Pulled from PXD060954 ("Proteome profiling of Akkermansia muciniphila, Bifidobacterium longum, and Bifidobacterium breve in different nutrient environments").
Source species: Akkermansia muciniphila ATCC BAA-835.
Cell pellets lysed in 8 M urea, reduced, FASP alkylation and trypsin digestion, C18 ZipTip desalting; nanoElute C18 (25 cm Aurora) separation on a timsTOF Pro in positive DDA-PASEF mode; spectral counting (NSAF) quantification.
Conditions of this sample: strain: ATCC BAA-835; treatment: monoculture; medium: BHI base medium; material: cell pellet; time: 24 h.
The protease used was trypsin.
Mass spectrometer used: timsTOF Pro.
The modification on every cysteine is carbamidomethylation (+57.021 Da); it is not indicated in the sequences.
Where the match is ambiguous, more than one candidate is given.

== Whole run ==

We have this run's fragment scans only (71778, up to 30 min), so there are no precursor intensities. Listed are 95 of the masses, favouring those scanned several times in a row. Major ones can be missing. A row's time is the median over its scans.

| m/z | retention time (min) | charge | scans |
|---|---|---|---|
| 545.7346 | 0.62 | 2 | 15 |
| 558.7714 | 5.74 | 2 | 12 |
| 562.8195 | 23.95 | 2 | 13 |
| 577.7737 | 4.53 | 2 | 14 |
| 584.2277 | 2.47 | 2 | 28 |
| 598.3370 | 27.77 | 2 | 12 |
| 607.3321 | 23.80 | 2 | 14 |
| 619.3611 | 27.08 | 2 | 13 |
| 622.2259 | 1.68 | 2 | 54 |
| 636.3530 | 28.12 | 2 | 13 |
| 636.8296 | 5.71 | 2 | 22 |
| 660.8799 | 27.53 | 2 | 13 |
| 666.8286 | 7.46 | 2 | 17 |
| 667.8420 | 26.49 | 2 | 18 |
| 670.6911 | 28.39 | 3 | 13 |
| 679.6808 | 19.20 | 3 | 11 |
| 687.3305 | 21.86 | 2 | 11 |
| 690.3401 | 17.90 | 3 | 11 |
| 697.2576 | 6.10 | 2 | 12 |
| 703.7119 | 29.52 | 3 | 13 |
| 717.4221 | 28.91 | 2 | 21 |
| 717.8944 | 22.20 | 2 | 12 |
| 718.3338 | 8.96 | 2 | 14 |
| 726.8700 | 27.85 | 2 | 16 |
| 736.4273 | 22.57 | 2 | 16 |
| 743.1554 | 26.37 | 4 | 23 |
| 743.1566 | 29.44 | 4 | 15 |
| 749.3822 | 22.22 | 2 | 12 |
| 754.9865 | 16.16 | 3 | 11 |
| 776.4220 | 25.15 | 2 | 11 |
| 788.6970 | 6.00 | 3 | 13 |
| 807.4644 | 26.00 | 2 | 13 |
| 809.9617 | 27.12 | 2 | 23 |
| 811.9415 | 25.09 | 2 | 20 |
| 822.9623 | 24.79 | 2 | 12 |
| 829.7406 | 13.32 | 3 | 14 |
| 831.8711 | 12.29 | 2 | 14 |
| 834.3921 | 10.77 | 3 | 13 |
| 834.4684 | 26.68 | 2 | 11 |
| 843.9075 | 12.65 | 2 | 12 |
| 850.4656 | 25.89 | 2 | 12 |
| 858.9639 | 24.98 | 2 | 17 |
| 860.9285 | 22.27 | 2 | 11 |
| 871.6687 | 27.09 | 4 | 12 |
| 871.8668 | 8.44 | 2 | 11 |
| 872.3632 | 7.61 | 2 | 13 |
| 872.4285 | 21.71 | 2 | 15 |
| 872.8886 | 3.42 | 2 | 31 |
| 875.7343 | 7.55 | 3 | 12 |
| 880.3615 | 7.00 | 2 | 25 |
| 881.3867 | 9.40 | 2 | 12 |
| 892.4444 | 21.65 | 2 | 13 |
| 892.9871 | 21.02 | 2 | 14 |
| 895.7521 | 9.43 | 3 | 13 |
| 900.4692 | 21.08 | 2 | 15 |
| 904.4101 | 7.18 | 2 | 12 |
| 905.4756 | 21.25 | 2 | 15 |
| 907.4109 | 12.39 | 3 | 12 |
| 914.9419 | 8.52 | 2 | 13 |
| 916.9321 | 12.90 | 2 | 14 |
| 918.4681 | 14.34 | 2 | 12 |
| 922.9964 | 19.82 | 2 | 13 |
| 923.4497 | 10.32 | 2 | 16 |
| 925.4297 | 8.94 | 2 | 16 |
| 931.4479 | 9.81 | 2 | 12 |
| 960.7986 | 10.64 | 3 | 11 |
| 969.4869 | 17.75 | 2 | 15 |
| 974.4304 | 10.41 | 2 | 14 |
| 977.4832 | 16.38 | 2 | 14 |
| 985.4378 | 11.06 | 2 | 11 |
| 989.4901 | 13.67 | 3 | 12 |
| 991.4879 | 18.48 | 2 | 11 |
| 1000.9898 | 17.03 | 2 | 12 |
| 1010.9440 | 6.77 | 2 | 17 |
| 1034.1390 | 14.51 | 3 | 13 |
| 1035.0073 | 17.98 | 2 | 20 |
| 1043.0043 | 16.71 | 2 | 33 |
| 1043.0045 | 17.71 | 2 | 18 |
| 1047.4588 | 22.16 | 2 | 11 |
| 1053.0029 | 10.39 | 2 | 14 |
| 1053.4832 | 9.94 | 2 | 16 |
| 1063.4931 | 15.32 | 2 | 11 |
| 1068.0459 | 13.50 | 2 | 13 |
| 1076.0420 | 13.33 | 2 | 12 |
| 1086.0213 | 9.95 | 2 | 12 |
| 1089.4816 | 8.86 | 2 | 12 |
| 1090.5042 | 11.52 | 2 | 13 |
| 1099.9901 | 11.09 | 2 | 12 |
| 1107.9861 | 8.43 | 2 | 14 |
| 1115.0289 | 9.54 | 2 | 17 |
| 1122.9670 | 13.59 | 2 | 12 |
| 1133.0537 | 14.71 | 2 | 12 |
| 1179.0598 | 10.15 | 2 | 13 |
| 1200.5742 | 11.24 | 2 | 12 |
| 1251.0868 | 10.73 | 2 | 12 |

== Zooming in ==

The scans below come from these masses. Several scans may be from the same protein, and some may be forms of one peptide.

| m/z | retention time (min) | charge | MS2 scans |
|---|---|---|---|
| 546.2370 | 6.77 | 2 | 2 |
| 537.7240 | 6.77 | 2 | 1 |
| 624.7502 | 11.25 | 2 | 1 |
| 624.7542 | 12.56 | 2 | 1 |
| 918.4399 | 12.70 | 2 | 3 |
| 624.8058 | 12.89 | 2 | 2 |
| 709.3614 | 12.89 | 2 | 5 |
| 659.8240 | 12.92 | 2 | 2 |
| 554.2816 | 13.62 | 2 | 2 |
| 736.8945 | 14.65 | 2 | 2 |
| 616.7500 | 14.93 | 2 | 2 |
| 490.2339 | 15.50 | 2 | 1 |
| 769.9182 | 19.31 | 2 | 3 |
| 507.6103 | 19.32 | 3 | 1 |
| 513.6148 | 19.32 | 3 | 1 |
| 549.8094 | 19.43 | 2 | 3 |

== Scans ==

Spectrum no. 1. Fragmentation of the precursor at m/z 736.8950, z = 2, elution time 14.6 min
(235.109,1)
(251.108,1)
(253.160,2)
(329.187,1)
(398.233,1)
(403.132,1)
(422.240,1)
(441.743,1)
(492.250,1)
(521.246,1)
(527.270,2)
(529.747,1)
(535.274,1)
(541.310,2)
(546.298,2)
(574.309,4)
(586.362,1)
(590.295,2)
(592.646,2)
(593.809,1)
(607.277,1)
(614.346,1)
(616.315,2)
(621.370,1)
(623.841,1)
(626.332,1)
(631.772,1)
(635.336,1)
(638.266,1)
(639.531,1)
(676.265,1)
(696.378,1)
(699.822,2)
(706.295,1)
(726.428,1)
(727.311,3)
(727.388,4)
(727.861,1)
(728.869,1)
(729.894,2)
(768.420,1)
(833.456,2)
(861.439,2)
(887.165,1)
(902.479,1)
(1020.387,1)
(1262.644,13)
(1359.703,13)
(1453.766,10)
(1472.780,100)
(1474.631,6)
Candidate: LPN[Deamidated]GHEVLAHISGK
Estimated probability: 90%
Other candidates: none
Protein: Translation initiation factor IF-1 (infA, B2URH3)
Assigned peaks: b(10)++ at 535.274; y(5) at 541.310; y(11)++ at 574.309; b(12)-H2O++ at 626.332; b(12)++ at 635.336; b(8) at 861.439; y(12) at 1262.644; y(13) at 1359.703; prec at 1472.780

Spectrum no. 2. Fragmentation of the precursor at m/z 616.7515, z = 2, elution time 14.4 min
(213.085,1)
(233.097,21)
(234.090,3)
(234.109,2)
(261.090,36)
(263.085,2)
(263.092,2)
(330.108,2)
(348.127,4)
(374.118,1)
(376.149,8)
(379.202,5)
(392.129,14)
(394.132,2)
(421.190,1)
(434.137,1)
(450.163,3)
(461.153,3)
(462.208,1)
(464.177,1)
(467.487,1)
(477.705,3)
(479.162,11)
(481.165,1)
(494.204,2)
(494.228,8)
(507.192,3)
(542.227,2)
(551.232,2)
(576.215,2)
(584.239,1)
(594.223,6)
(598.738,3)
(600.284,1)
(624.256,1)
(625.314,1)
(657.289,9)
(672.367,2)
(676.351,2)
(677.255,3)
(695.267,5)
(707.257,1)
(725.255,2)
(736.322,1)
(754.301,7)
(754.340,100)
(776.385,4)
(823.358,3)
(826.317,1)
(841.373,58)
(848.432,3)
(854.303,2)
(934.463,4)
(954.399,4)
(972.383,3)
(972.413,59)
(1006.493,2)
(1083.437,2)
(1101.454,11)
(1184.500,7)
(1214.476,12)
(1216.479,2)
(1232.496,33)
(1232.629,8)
Candidate: MEMSPYDMTK
Estimated probability: 99%
Other candidates: none
Protein: Translation initiation factor IF-1 (infA, B2URH3)
Assigned peaks: a(2) at 233.097; b(2) at 261.090; b(3)-H2O at 374.118; int. PYD at 376.149; y(3) at 379.202; b(3) at 392.129; y(7)++ at 421.190; b(4)-H2O at 461.153; y(8)-H2O++ at 477.705; b(4) at 479.162; y(4) at 494.228; int. PYDM at 507.192; y(9)-H2O++ at 542.227; y(9)++ at 551.232; b(5) at 576.215; y(5) at 657.289; y(6) at 754.340; y(7)-H2O at 823.358; y(7) at 841.373; b(7) at 854.303; y(8)-H2O at 954.399; y(8) at 972.413; y(9)-H2O at 1083.437; y(9) at 1101.454; prec at 1232.496

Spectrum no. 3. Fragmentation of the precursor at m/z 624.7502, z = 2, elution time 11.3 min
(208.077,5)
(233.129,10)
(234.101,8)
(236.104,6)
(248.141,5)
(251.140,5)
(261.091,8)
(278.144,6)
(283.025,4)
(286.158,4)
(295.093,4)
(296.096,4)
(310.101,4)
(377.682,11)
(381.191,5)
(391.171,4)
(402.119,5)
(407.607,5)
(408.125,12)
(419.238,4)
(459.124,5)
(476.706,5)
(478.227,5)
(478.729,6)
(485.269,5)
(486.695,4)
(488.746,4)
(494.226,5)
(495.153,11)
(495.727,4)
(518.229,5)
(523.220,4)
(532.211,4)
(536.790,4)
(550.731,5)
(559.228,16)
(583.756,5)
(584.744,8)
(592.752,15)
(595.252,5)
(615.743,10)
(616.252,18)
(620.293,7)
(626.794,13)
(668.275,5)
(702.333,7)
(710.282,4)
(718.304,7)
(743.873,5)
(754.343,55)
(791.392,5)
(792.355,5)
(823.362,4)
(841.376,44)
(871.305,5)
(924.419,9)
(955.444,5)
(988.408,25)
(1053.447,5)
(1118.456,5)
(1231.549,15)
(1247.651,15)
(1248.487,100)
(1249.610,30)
Compared with scan 2, this peptide measures about 16.00 Da heavier. Shared peaks include that scan's b(2), y(4), y(6) and y(7). Shifted by that mass, divided by the ion's charge: that scan's b(3) to 408.125, b(4) to 495.153, y(8) to 988.408, y(9)++ to 559.228.
Candidate: MEM[Oxidation]SPYDMTK
Estimated probability: 99%
Other candidates: none
Protein: Translation initiation factor IF-1 (infA, B2URH3)
Assigned peaks: b(2) at 261.091; b(3) at 408.125; y(4) at 494.226; b(4) at 495.153; y(9)++ at 559.228; prec-CH4SO++ at 592.752; prec-H2O++ at 615.743; y(6) at 754.343; y(7)-H2O at 823.362; y(7) at 841.376; y(8) at 988.408; y(9)-CH4SO at 1053.447; prec at 1248.487

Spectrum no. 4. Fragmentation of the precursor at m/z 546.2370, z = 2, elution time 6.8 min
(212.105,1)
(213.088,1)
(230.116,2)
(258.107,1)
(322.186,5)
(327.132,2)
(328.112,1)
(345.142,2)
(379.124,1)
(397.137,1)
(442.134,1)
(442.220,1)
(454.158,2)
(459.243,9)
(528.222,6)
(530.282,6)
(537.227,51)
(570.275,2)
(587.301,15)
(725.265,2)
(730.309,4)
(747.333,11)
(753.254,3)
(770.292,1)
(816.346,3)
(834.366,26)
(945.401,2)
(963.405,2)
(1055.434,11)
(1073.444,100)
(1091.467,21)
Candidate: QESCGAHFR
Estimated probability: 99%
Other candidates: none
Protein: succinate dehydrogenase (Amuc_0985, B2UQS9)
Assigned peaks: a(2) at 230.116; b(2) at 258.107; y(2) at 322.186; b(3)-H2O at 327.132; b(3)-NH3 at 328.112; b(3) at 345.142; y(3)-NH3 at 442.220; y(3) at 459.243; y(4) at 530.282; prec-H2O++ at 537.227; y(5)-NH3 at 570.275; y(5) at 587.301; y(6)-NH3 at 730.309; y(6) at 747.333; b(7)-NH3 at 753.254; b(7) at 770.292; y(7)-H2O at 816.346; y(7) at 834.366; y(8)-H2O at 945.401; y(8) at 963.405; prec at 1091.467

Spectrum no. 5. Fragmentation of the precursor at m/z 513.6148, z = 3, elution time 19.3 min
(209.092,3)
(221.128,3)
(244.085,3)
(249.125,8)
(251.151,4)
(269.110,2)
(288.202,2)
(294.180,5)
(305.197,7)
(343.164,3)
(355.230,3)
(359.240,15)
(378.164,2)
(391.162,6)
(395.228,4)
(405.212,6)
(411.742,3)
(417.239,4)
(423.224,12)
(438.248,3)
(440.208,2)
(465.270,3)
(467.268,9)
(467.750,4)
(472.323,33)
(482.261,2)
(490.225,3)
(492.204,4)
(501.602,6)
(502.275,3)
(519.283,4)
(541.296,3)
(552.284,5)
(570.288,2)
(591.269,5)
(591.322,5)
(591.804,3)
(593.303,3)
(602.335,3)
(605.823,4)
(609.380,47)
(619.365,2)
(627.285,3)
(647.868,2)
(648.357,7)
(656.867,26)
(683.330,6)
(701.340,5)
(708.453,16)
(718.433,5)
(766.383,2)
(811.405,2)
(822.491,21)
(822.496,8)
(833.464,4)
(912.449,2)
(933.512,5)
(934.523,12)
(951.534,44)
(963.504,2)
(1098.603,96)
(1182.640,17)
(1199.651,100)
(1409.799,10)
Candidate: EPLTFENVHLAIR
Estimated probability: 99%
Other candidates: none
Protein: succinate dehydrogenase (Amuc_0985, B2UQS9)
Assigned peaks: b(2)-H2O at 209.092; int. TF-CO at 221.128; int. TF at 249.125; int. HL at 251.151; y(2) at 288.202; y(5)++ at 305.197; y(3) at 359.240; int. TFE at 378.164; int. FEN at 391.162; b(4)-H2O at 423.224; y(11)+++ at 438.248; y(8)-H2O++ at 467.268; y(8)-NH3++ at 467.750; y(4) at 472.323; int. FENV at 490.225; y(9)-NH3++ at 541.296; b(5)-H2O at 570.288; y(10)-H2O++ at 591.322; y(5) at 609.380; y(11)-H2O++ at 647.868; y(11)-NH3++ at 648.357; y(11)++ at 656.867; y(6) at 708.453; y(7) at 822.496; b(8)-H2O at 912.449; y(8)-H2O at 933.512; y(8)-NH3 at 934.523; y(8) at 951.534; y(9) at 1098.603; y(10)-NH3 at 1182.640; y(10) at 1199.651; y(12) at 1409.799

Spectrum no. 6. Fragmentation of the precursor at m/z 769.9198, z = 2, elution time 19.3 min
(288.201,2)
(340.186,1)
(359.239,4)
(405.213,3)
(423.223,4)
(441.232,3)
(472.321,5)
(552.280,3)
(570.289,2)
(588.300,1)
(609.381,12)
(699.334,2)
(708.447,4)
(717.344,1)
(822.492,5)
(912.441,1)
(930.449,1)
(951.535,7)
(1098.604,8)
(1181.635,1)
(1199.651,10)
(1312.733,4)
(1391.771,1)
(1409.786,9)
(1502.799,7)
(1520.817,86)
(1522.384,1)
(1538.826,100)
The same neutral mass as scan 5, in a different charge state and at about the same time. Shared peaks include that scan's y(4), y(5), y(6), y(7), y(8), y(9), y(10) and y(12).
Candidate: EPLTFENVHLAIR
Estimated probability: 99%
Other candidates: none
Protein: succinate dehydrogenase (Amuc_0985, B2UQS9)
Assigned peaks: y(2) at 288.201; b(3) at 340.186; y(3) at 359.239; b(4)-H2O at 423.223; b(4) at 441.232; y(4) at 472.321; b(5)-H2O at 570.289; b(5) at 588.300; y(5) at 609.381; b(6)-H2O at 699.334; y(6) at 708.447; b(6) at 717.344; y(7) at 822.492; b(8)-H2O at 912.441; b(8) at 930.449; y(8) at 951.535; y(9) at 1098.604; y(10)-H2O at 1181.635; y(10) at 1199.651; y(11) at 1312.733; y(12)-H2O at 1391.771; y(12) at 1409.786; prec at 1538.826

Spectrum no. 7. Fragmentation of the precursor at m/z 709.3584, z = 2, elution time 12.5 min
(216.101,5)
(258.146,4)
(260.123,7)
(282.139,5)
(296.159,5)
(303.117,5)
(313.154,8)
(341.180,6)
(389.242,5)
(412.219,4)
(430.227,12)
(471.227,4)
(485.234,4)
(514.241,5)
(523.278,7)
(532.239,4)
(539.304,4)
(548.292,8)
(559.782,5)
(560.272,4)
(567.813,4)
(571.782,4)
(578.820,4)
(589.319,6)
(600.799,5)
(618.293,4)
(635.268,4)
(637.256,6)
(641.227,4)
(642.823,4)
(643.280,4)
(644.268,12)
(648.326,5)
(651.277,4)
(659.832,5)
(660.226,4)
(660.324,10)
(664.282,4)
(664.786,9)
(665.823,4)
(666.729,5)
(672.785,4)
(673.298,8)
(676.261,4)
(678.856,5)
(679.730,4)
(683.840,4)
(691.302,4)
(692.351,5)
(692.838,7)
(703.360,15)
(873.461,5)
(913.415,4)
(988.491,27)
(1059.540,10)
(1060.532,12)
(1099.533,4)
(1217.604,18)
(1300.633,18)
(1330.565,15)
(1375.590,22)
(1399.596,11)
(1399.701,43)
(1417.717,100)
Candidate: VTGTADGINAELEK
Estimated probability: 99%
Other candidates: none
Protein: succinate dehydrogenase (Amuc_0985, B2UQS9)
Assigned peaks: b(3) at 258.146; int. TGT at 260.123; b(4)-H2O at 341.180; y(3) at 389.242; b(5)-H2O at 412.219; b(5) at 430.227; y(11)-H2O++ at 571.782; y(5) at 589.319; y(12)-NH3++ at 600.799; y(13)++ at 659.832; y(6) at 703.360; y(8) at 873.461; y(9) at 988.491; y(10) at 1059.540; y(12) at 1217.604; y(13)-H2O at 1300.633; prec at 1417.717

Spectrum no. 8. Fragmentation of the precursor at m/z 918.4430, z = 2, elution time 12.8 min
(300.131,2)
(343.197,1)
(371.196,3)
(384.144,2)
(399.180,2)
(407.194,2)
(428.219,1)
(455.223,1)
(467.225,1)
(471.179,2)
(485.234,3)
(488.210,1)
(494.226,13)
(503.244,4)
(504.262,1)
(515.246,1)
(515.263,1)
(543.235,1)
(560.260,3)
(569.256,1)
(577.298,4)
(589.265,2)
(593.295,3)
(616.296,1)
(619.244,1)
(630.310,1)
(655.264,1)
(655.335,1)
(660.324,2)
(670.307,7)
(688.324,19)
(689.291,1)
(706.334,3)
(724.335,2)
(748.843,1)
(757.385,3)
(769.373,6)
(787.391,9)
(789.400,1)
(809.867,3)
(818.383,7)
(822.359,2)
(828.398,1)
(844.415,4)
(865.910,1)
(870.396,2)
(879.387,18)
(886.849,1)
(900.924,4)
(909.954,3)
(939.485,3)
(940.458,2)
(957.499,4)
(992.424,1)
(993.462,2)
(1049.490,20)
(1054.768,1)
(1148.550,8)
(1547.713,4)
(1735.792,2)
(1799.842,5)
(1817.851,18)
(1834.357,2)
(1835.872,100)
Candidate: no confident match

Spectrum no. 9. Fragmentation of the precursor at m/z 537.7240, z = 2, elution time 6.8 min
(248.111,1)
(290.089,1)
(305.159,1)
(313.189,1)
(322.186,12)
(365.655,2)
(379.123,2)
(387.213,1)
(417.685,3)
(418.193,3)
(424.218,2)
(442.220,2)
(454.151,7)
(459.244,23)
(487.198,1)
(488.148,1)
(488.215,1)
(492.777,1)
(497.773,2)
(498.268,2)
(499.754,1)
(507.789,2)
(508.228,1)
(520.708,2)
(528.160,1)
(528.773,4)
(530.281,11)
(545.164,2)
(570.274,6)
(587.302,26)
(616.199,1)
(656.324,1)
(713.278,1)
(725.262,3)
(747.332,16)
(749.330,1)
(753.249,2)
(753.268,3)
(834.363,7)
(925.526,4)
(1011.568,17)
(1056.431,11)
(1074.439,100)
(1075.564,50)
Against scan 4, the neutral mass is about 17.03 Da lighter. The peaks in common include scan 4's y(2), y(3), y(4), y(5), y(6) and y(7).
Candidate: [Gln->pyro-Glu]-QESCGAHFR
Estimated probability: 99%
Other candidates: none
Protein: succinate dehydrogenase (Amuc_0985, B2UQS9)
Assigned peaks: y(2)-NH3 at 305.159; y(2) at 322.186; y(6)-NH3++ at 365.655; y(7)++ at 417.685; y(3)-NH3 at 442.220; y(3) at 459.244; y(4) at 530.281; b(5) at 545.164; y(5)-NH3 at 570.274; y(5) at 587.302; b(6) at 616.199; y(6) at 747.332; y(7) at 834.363; prec at 1074.439

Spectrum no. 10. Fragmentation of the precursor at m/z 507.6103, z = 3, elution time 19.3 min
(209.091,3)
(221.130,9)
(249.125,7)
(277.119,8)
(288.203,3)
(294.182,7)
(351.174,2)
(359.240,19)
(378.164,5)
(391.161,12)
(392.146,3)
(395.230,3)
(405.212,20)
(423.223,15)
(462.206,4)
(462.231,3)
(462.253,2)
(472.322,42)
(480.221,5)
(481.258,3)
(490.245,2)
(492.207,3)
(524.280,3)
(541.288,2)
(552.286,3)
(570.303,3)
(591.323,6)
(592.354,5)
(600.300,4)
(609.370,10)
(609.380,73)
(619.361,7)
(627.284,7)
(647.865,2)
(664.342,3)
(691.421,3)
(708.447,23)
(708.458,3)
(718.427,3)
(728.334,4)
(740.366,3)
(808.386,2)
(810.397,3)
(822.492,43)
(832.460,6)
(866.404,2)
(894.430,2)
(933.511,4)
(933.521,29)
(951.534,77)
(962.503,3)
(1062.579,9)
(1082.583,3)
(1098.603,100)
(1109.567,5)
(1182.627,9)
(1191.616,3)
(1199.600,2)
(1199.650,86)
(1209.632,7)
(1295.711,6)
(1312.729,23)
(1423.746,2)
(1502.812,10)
Relative to scan 5, the neutral mass is about 18.01 Da lighter. Recurring here: that scan's y(3), y(4), y(5), y(6), y(7), y(8), y(9) and y(10).
Candidate: [Glu->pyro-Glu]-EPLTFENVHLAIR
Estimated probability: 60%
Other candidates: none
Protein: succinate dehydrogenase (Amuc_0985, B2UQS9), if the peptide is right
Assigned peaks: b(2) at 209.091; int. TF-CO at 221.130; int. TF at 249.125; int. FE at 277.119; y(2) at 288.203; a(3) at 294.182; int. NVH at 351.174; y(3) at 359.240; int. TFE at 378.164; int. FEN at 391.161; a(4) at 395.230; b(4)-H2O at 405.212; b(4) at 423.223; y(4) at 472.322; int. ENVH at 480.221; int. TFEN at 492.207; y(9)-NH3++ at 541.288; b(5)-H2O at 552.286; y(10)-H2O++ at 591.323; y(5)-NH3 at 592.354; y(5) at 609.380; y(11)-H2O++ at 647.865; y(6)-NH3 at 691.421; y(6) at 708.447; y(7) at 822.492; b(8)-H2O at 894.430; y(8)-H2O at 933.521; y(8) at 951.534; y(9) at 1098.603; y(10)-NH3 at 1182.627; y(10) at 1199.650; y(11)-NH3 at 1295.711; y(11) at 1312.729

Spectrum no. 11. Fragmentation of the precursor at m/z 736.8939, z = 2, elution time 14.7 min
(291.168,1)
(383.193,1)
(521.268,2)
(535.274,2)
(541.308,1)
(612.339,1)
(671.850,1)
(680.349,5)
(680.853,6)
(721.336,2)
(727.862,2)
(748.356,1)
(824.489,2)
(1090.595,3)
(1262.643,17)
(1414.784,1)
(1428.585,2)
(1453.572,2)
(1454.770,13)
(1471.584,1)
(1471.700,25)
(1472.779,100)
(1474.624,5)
Same precursor as scan 1 and at about the same time. The peaks in common include that scan's b(10)++, y(5) and y(12).
Candidate: LPN[Deamidated]GHEVLAHISGK
Estimated probability: 95%
Other candidates: none
Protein: Translation initiation factor IF-1 (infA, B2URH3)
Assigned peaks: y(3) at 291.168; b(4) at 383.193; b(10)++ at 535.274; y(5) at 541.308; y(6) at 612.339; y(13)-NH3++ at 671.850; y(13)++ at 680.349; y(13)++ isotope at 680.853; b(7) at 748.356; y(8) at 824.489; y(10) at 1090.595; y(12) at 1262.643; prec at 1472.779

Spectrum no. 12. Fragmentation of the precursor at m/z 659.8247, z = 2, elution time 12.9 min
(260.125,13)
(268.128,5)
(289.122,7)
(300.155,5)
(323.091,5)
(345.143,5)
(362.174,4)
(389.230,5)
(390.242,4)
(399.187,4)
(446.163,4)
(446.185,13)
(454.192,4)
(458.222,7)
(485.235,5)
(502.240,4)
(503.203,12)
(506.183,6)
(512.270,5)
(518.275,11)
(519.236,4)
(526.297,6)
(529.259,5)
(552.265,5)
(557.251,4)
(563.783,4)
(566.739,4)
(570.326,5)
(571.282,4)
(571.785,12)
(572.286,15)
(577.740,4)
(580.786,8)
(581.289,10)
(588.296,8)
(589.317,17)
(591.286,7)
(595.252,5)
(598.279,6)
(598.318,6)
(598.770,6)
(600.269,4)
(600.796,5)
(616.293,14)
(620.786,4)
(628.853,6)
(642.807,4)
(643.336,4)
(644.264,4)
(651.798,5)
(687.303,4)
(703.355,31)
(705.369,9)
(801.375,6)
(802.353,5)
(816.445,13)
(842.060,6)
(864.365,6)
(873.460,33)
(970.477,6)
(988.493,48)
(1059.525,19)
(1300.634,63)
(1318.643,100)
Against scan 7, this peptide measures about 99.07 Da lighter. The peaks in common include scan 7's y(5), y(6), y(8), y(9) and y(10).
Candidate: TGTADGINAELEK
Estimated probability: 99%
Other candidates: none
Protein: succinate dehydrogenase (Amuc_0985, B2UQS9)
Assigned peaks: b(3) at 260.125; y(3) at 389.230; b(5) at 446.185; b(6) at 503.203; y(4) at 518.275; y(11)-H2O++ at 571.785; y(5)-NH3 at 572.286; y(11)++ at 580.786; y(11)++ isotope at 581.289; a(7) at 588.296; y(5) at 589.317; b(7)-H2O at 598.279; y(12)-NH3++ at 600.796; b(7) at 616.293; y(6) at 703.355; b(9) at 801.375; y(7) at 816.445; y(8) at 873.460; y(9)-H2O at 970.477; y(9) at 988.493; y(10) at 1059.525; prec at 1318.643

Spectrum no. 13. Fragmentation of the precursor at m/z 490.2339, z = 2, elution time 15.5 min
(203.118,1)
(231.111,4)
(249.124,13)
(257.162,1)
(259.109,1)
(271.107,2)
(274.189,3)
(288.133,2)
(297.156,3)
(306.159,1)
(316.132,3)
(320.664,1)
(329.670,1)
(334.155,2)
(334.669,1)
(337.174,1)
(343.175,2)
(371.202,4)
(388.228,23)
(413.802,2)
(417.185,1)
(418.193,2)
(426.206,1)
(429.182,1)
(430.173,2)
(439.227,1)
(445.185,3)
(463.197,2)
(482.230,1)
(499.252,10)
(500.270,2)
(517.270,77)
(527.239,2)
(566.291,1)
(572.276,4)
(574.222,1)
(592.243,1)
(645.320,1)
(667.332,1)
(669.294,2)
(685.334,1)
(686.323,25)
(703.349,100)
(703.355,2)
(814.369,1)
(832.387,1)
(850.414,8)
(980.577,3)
Candidate: EFWENVR
Estimated probability: 99%
Other candidates: none
Protein: succinate dehydrogenase (Amuc_0985, B2UQS9)
Assigned peaks: a(2) at 249.124; y(2)-NH3 at 257.162; b(2)-H2O at 259.109; y(2) at 274.189; int. WE-CO at 288.133; int. FW-CO at 306.159; int. WE at 316.132; int. FW at 334.155; y(5)-H2O++ at 343.175; y(3)-NH3 at 371.202; y(3) at 388.228; int. WEN at 430.173; b(3)-H2O at 445.185; b(3) at 463.197; y(4)-H2O at 499.252; y(4) at 517.270; b(4)-H2O at 574.222; b(4) at 592.243; y(5)-H2O at 685.334; y(5)-NH3 at 686.323; y(5) at 703.355; y(6) at 850.414

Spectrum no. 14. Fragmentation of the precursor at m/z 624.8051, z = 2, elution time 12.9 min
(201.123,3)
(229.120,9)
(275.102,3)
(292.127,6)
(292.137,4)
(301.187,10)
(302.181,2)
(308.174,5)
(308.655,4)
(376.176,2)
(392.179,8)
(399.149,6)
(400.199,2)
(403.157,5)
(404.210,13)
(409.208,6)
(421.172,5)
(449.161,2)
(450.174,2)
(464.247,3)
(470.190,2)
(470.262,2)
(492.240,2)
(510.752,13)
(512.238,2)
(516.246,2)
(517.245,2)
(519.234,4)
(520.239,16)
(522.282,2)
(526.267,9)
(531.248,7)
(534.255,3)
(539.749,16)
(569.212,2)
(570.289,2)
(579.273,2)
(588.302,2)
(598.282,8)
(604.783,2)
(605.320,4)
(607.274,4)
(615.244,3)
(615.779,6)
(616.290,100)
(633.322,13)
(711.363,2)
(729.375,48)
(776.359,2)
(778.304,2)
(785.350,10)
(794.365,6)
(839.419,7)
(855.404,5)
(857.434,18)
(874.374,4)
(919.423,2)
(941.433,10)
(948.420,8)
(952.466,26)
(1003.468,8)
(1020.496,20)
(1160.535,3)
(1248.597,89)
Candidate: VEYQLPDGEAK
Estimated probability: 99%
Other candidates: none
Protein: succinate dehydrogenase (Amuc_0985, B2UQS9)
Assigned peaks: a(2) at 201.123; b(2) at 229.120; int. YQ at 292.127; b(3) at 392.179; int. PDGE at 399.149; int. EYQ-H2O at 403.157; y(4) at 404.210; int. EYQ at 421.172; int. PDGEA at 470.190; a(4) at 492.240; y(9)++ at 510.752; y(5) at 519.234; b(4) at 520.239; int. EYQL at 534.255; y(6)-H2O at 598.282; y(6) at 616.290; b(5) at 633.322; y(7)-H2O at 711.363; y(7) at 729.375; y(8)-H2O at 839.419; y(8) at 857.434; y(9)-NH3 at 1003.468; y(9) at 1020.496

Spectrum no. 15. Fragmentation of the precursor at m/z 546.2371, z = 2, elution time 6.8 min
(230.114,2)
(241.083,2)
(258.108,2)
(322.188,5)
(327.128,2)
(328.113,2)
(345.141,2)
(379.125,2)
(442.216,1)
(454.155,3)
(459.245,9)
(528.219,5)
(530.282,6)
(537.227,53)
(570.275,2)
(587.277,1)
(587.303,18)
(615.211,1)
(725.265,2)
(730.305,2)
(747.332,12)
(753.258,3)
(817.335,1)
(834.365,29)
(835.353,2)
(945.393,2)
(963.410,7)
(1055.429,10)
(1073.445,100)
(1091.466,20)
Same precursor as scan 4 and at about the same time. Shared peaks include scan 4's b(3), y(2), y(3), y(4), y(5), y(6), y(7) and y(8).
Candidate: QESCGAHFR
Estimated probability: 99%
Other candidates: none
Protein: succinate dehydrogenase (Amuc_0985, B2UQS9)
Assigned peaks: a(2) at 230.114; b(2)-NH3 at 241.083; b(2) at 258.108; y(2) at 322.188; b(3)-H2O at 327.128; b(3)-NH3 at 328.113; b(3) at 345.141; y(3)-NH3 at 442.216; y(3) at 459.245; y(4) at 530.282; prec-H2O++ at 537.227; y(5)-NH3 at 570.275; y(5) at 587.303; y(6)-NH3 at 730.305; y(6) at 747.332; b(7)-NH3 at 753.258; y(7)-NH3 at 817.335; y(7) at 834.365; y(8)-H2O at 945.393; y(8) at 963.410; prec at 1091.466

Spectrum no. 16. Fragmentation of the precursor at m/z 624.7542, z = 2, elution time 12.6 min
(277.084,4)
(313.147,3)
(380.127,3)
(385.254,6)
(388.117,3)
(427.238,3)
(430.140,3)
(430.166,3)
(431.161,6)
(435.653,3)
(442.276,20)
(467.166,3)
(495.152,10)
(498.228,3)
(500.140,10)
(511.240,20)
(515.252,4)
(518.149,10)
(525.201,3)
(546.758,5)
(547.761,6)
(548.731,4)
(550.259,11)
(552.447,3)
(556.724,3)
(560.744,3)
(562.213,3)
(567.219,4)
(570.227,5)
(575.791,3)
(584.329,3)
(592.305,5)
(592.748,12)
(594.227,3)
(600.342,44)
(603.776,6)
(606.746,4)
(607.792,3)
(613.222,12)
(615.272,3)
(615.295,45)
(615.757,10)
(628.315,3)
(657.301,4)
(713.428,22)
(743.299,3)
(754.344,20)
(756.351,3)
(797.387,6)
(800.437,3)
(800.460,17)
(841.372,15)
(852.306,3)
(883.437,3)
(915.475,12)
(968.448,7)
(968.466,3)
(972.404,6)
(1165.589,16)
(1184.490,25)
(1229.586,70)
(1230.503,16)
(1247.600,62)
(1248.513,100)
The same precursor as scan 3. A modification may sit on another residue here, which would move the fragments between the two sites. Shared peaks include that scan's b(4), y(6) and y(7).
Candidate: M[Oxidation]EMSPYDMTK
Estimated probability: 90%
Other candidates: none
Protein: Translation initiation factor IF-1 (infA, B2URH3)
Assigned peaks: b(2) at 277.084; a(3) at 380.127; b(4)-CH4SO at 431.161; b(4) at 495.152; prec-CH4SO++ at 592.748; prec-H2O++ at 615.757; y(5) at 657.301; y(6) at 754.344; y(7) at 841.372; b(7)-H2O at 852.306; y(8) at 972.404
Likely co-fragmented peptide: QGM[Oxidation]DSLGTGPLR, charge 2, m/z 624.30; its peaks: y(3) at 385.254; y(4) at 442.276; y(6) at 600.342; y(7) at 713.428; y(8) at 800.460

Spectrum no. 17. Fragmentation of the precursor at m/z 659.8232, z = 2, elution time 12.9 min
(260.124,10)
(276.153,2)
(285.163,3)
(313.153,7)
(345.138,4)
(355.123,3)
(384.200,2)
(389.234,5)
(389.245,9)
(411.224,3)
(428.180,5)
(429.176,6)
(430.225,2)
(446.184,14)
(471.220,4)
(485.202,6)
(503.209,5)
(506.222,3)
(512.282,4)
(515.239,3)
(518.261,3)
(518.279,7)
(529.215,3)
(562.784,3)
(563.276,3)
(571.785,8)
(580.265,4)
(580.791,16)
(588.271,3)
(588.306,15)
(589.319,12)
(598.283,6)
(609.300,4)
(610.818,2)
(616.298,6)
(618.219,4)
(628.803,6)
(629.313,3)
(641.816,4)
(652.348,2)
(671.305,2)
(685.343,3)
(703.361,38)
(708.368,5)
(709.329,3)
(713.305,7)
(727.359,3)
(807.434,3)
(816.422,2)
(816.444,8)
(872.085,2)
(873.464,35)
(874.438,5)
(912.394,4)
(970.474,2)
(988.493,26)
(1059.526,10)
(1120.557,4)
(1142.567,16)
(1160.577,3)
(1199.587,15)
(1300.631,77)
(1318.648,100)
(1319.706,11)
The same precursor as scan 12 and at about the same time. The peaks in common include scan 12's y(4), y(5), y(6), y(7), y(8), y(9), y(10) and y(11)++.
Candidate: TGTADGINAELEK
Estimated probability: 99%
Other candidates: none
Protein: succinate dehydrogenase (Amuc_0985, B2UQS9)
Assigned peaks: b(3) at 260.124; y(2) at 276.153; b(4)-H2O at 313.153; int. GTAD at 345.138; y(3) at 389.234; b(5)-H2O at 428.180; b(5) at 446.184; b(6)-H2O at 485.202; b(6) at 503.209; y(4) at 518.279; y(11)-H2O++ at 571.785; y(11)++ at 580.791; y(5) at 589.319; b(7)-H2O at 598.283; y(12)++ at 609.300; b(7) at 616.298; y(6)-H2O at 685.343; y(6) at 703.361; b(8)-NH3 at 713.305; y(7) at 816.444; y(8) at 873.464; b(10)-H2O at 912.394; y(9)-H2O at 970.474; y(9) at 988.493; y(10) at 1059.526; y(11)-H2O at 1142.567; y(11) at 1160.577; y(12)-H2O at 1199.587; prec at 1318.648

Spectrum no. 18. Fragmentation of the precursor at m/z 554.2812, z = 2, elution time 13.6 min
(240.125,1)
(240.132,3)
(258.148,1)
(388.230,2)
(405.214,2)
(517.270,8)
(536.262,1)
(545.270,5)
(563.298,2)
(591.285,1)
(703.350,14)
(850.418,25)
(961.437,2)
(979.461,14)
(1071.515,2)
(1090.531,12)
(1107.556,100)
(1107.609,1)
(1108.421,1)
Relative to scan 13, the neutral mass is about 128.09 Da heavier. The peaks in common include scan 13's y(3), y(4), y(5) and y(6). Moved by the same mass: that scan's b(3) to 591.285 (b(4) here).
Candidate: KEFWENVR
Estimated probability: 99%
Other candidates: none
Protein: succinate dehydrogenase (Amuc_0985, B2UQS9)
Assigned peaks: b(2)-H2O at 240.132; b(2) at 258.148; y(3) at 388.230; b(3) at 405.214; y(4) at 517.270; prec-H2O++ at 545.270; a(4) at 563.298; b(4) at 591.285; y(5) at 703.350; y(6) at 850.418; y(7)-H2O at 961.437; y(7) at 979.461; prec at 1107.556

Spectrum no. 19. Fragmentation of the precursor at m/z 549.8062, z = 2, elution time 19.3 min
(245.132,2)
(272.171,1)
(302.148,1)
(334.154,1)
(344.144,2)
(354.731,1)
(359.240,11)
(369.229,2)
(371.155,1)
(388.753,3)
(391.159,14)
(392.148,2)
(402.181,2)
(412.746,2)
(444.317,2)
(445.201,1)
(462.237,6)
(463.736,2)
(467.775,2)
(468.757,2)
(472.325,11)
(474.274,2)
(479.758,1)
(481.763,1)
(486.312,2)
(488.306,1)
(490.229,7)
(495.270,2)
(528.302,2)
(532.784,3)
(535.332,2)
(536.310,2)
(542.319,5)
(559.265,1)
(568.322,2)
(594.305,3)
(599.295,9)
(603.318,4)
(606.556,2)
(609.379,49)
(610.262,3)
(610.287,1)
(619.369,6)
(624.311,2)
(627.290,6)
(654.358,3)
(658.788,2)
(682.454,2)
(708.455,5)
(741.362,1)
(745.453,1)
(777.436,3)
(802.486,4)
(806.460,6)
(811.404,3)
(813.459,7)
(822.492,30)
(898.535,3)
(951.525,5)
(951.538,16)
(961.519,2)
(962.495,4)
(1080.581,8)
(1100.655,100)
Against scan 5, this peptide measures about 440.22 Da lighter. Shared peaks include that scan's y(3), y(4), y(5), y(6), y(7) and y(8).
Candidate: FENVHLAIR
Estimated probability: 99%
Other candidates: none
Protein: succinate dehydrogenase (Amuc_0985, B2UQS9)
Assigned peaks: y(6)++ at 354.731; y(3) at 359.240; b(3) at 391.159; a(4) at 462.237; y(4) at 472.325; b(4) at 490.229; a(5) at 599.295; y(5) at 609.379; b(5)-NH3 at 610.262; b(5) at 627.290; y(6) at 708.455; b(7) at 811.404; y(7) at 822.492; y(8) at 951.538

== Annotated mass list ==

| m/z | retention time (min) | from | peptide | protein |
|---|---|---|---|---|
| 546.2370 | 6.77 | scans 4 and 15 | QESCGAHFR | succinate dehydrogenase (B2UQS9) |
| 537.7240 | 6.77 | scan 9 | [Gln->pyro-Glu]-QESCGAHFR | succinate dehydrogenase (B2UQS9) |
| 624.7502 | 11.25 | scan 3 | MEM[Oxidation]SPYDMTK | infA |
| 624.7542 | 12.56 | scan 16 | M[Oxidation]EMSPYDMTK | infA |
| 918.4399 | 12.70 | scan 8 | unlabelled | - |
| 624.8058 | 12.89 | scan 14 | VEYQLPDGEAK | succinate dehydrogenase (B2UQS9) |
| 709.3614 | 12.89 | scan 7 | VTGTADGINAELEK | succinate dehydrogenase (B2UQS9) |
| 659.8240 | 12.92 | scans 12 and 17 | TGTADGINAELEK | succinate dehydrogenase (B2UQS9) |
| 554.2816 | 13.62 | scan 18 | KEFWENVR | succinate dehydrogenase (B2UQS9) |
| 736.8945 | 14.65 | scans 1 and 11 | LPN[Deamidated]GHEVLAHISGK | infA |
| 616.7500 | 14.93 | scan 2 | MEMSPYDMTK | infA |
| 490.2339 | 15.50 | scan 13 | EFWENVR | succinate dehydrogenase (B2UQS9) |
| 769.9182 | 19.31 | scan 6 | EPLTFENVHLAIR | succinate dehydrogenase (B2UQS9) |
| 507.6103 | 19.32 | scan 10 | [Glu->pyro-Glu]-EPLTFENVHLAIR (uncertain) | succinate dehydrogenase (B2UQS9), if the peptide is right |
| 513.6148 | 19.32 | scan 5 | EPLTFENVHLAIR | succinate dehydrogenase (B2UQS9) |
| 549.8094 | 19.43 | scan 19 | FENVHLAIR | succinate dehydrogenase (B2UQS9) |

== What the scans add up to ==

- Scans 1, 2, 3, 11 and 16: 2 peptides of Translation initiation factor IF-1 (infA, B2URH3). These scans cover residues 18-31 and 47-56 of its 64 residues.
- Scans 4, 5, 6, 7, 9, 12, 13, 14, 15, 17, 18 and 19: 8 peptides of succinate dehydrogenase (Amuc_0985, B2UQS9). These scans cover residues 549-570, 592-611 and 637-649 of its 652 residues. Scan 10 may belong here too.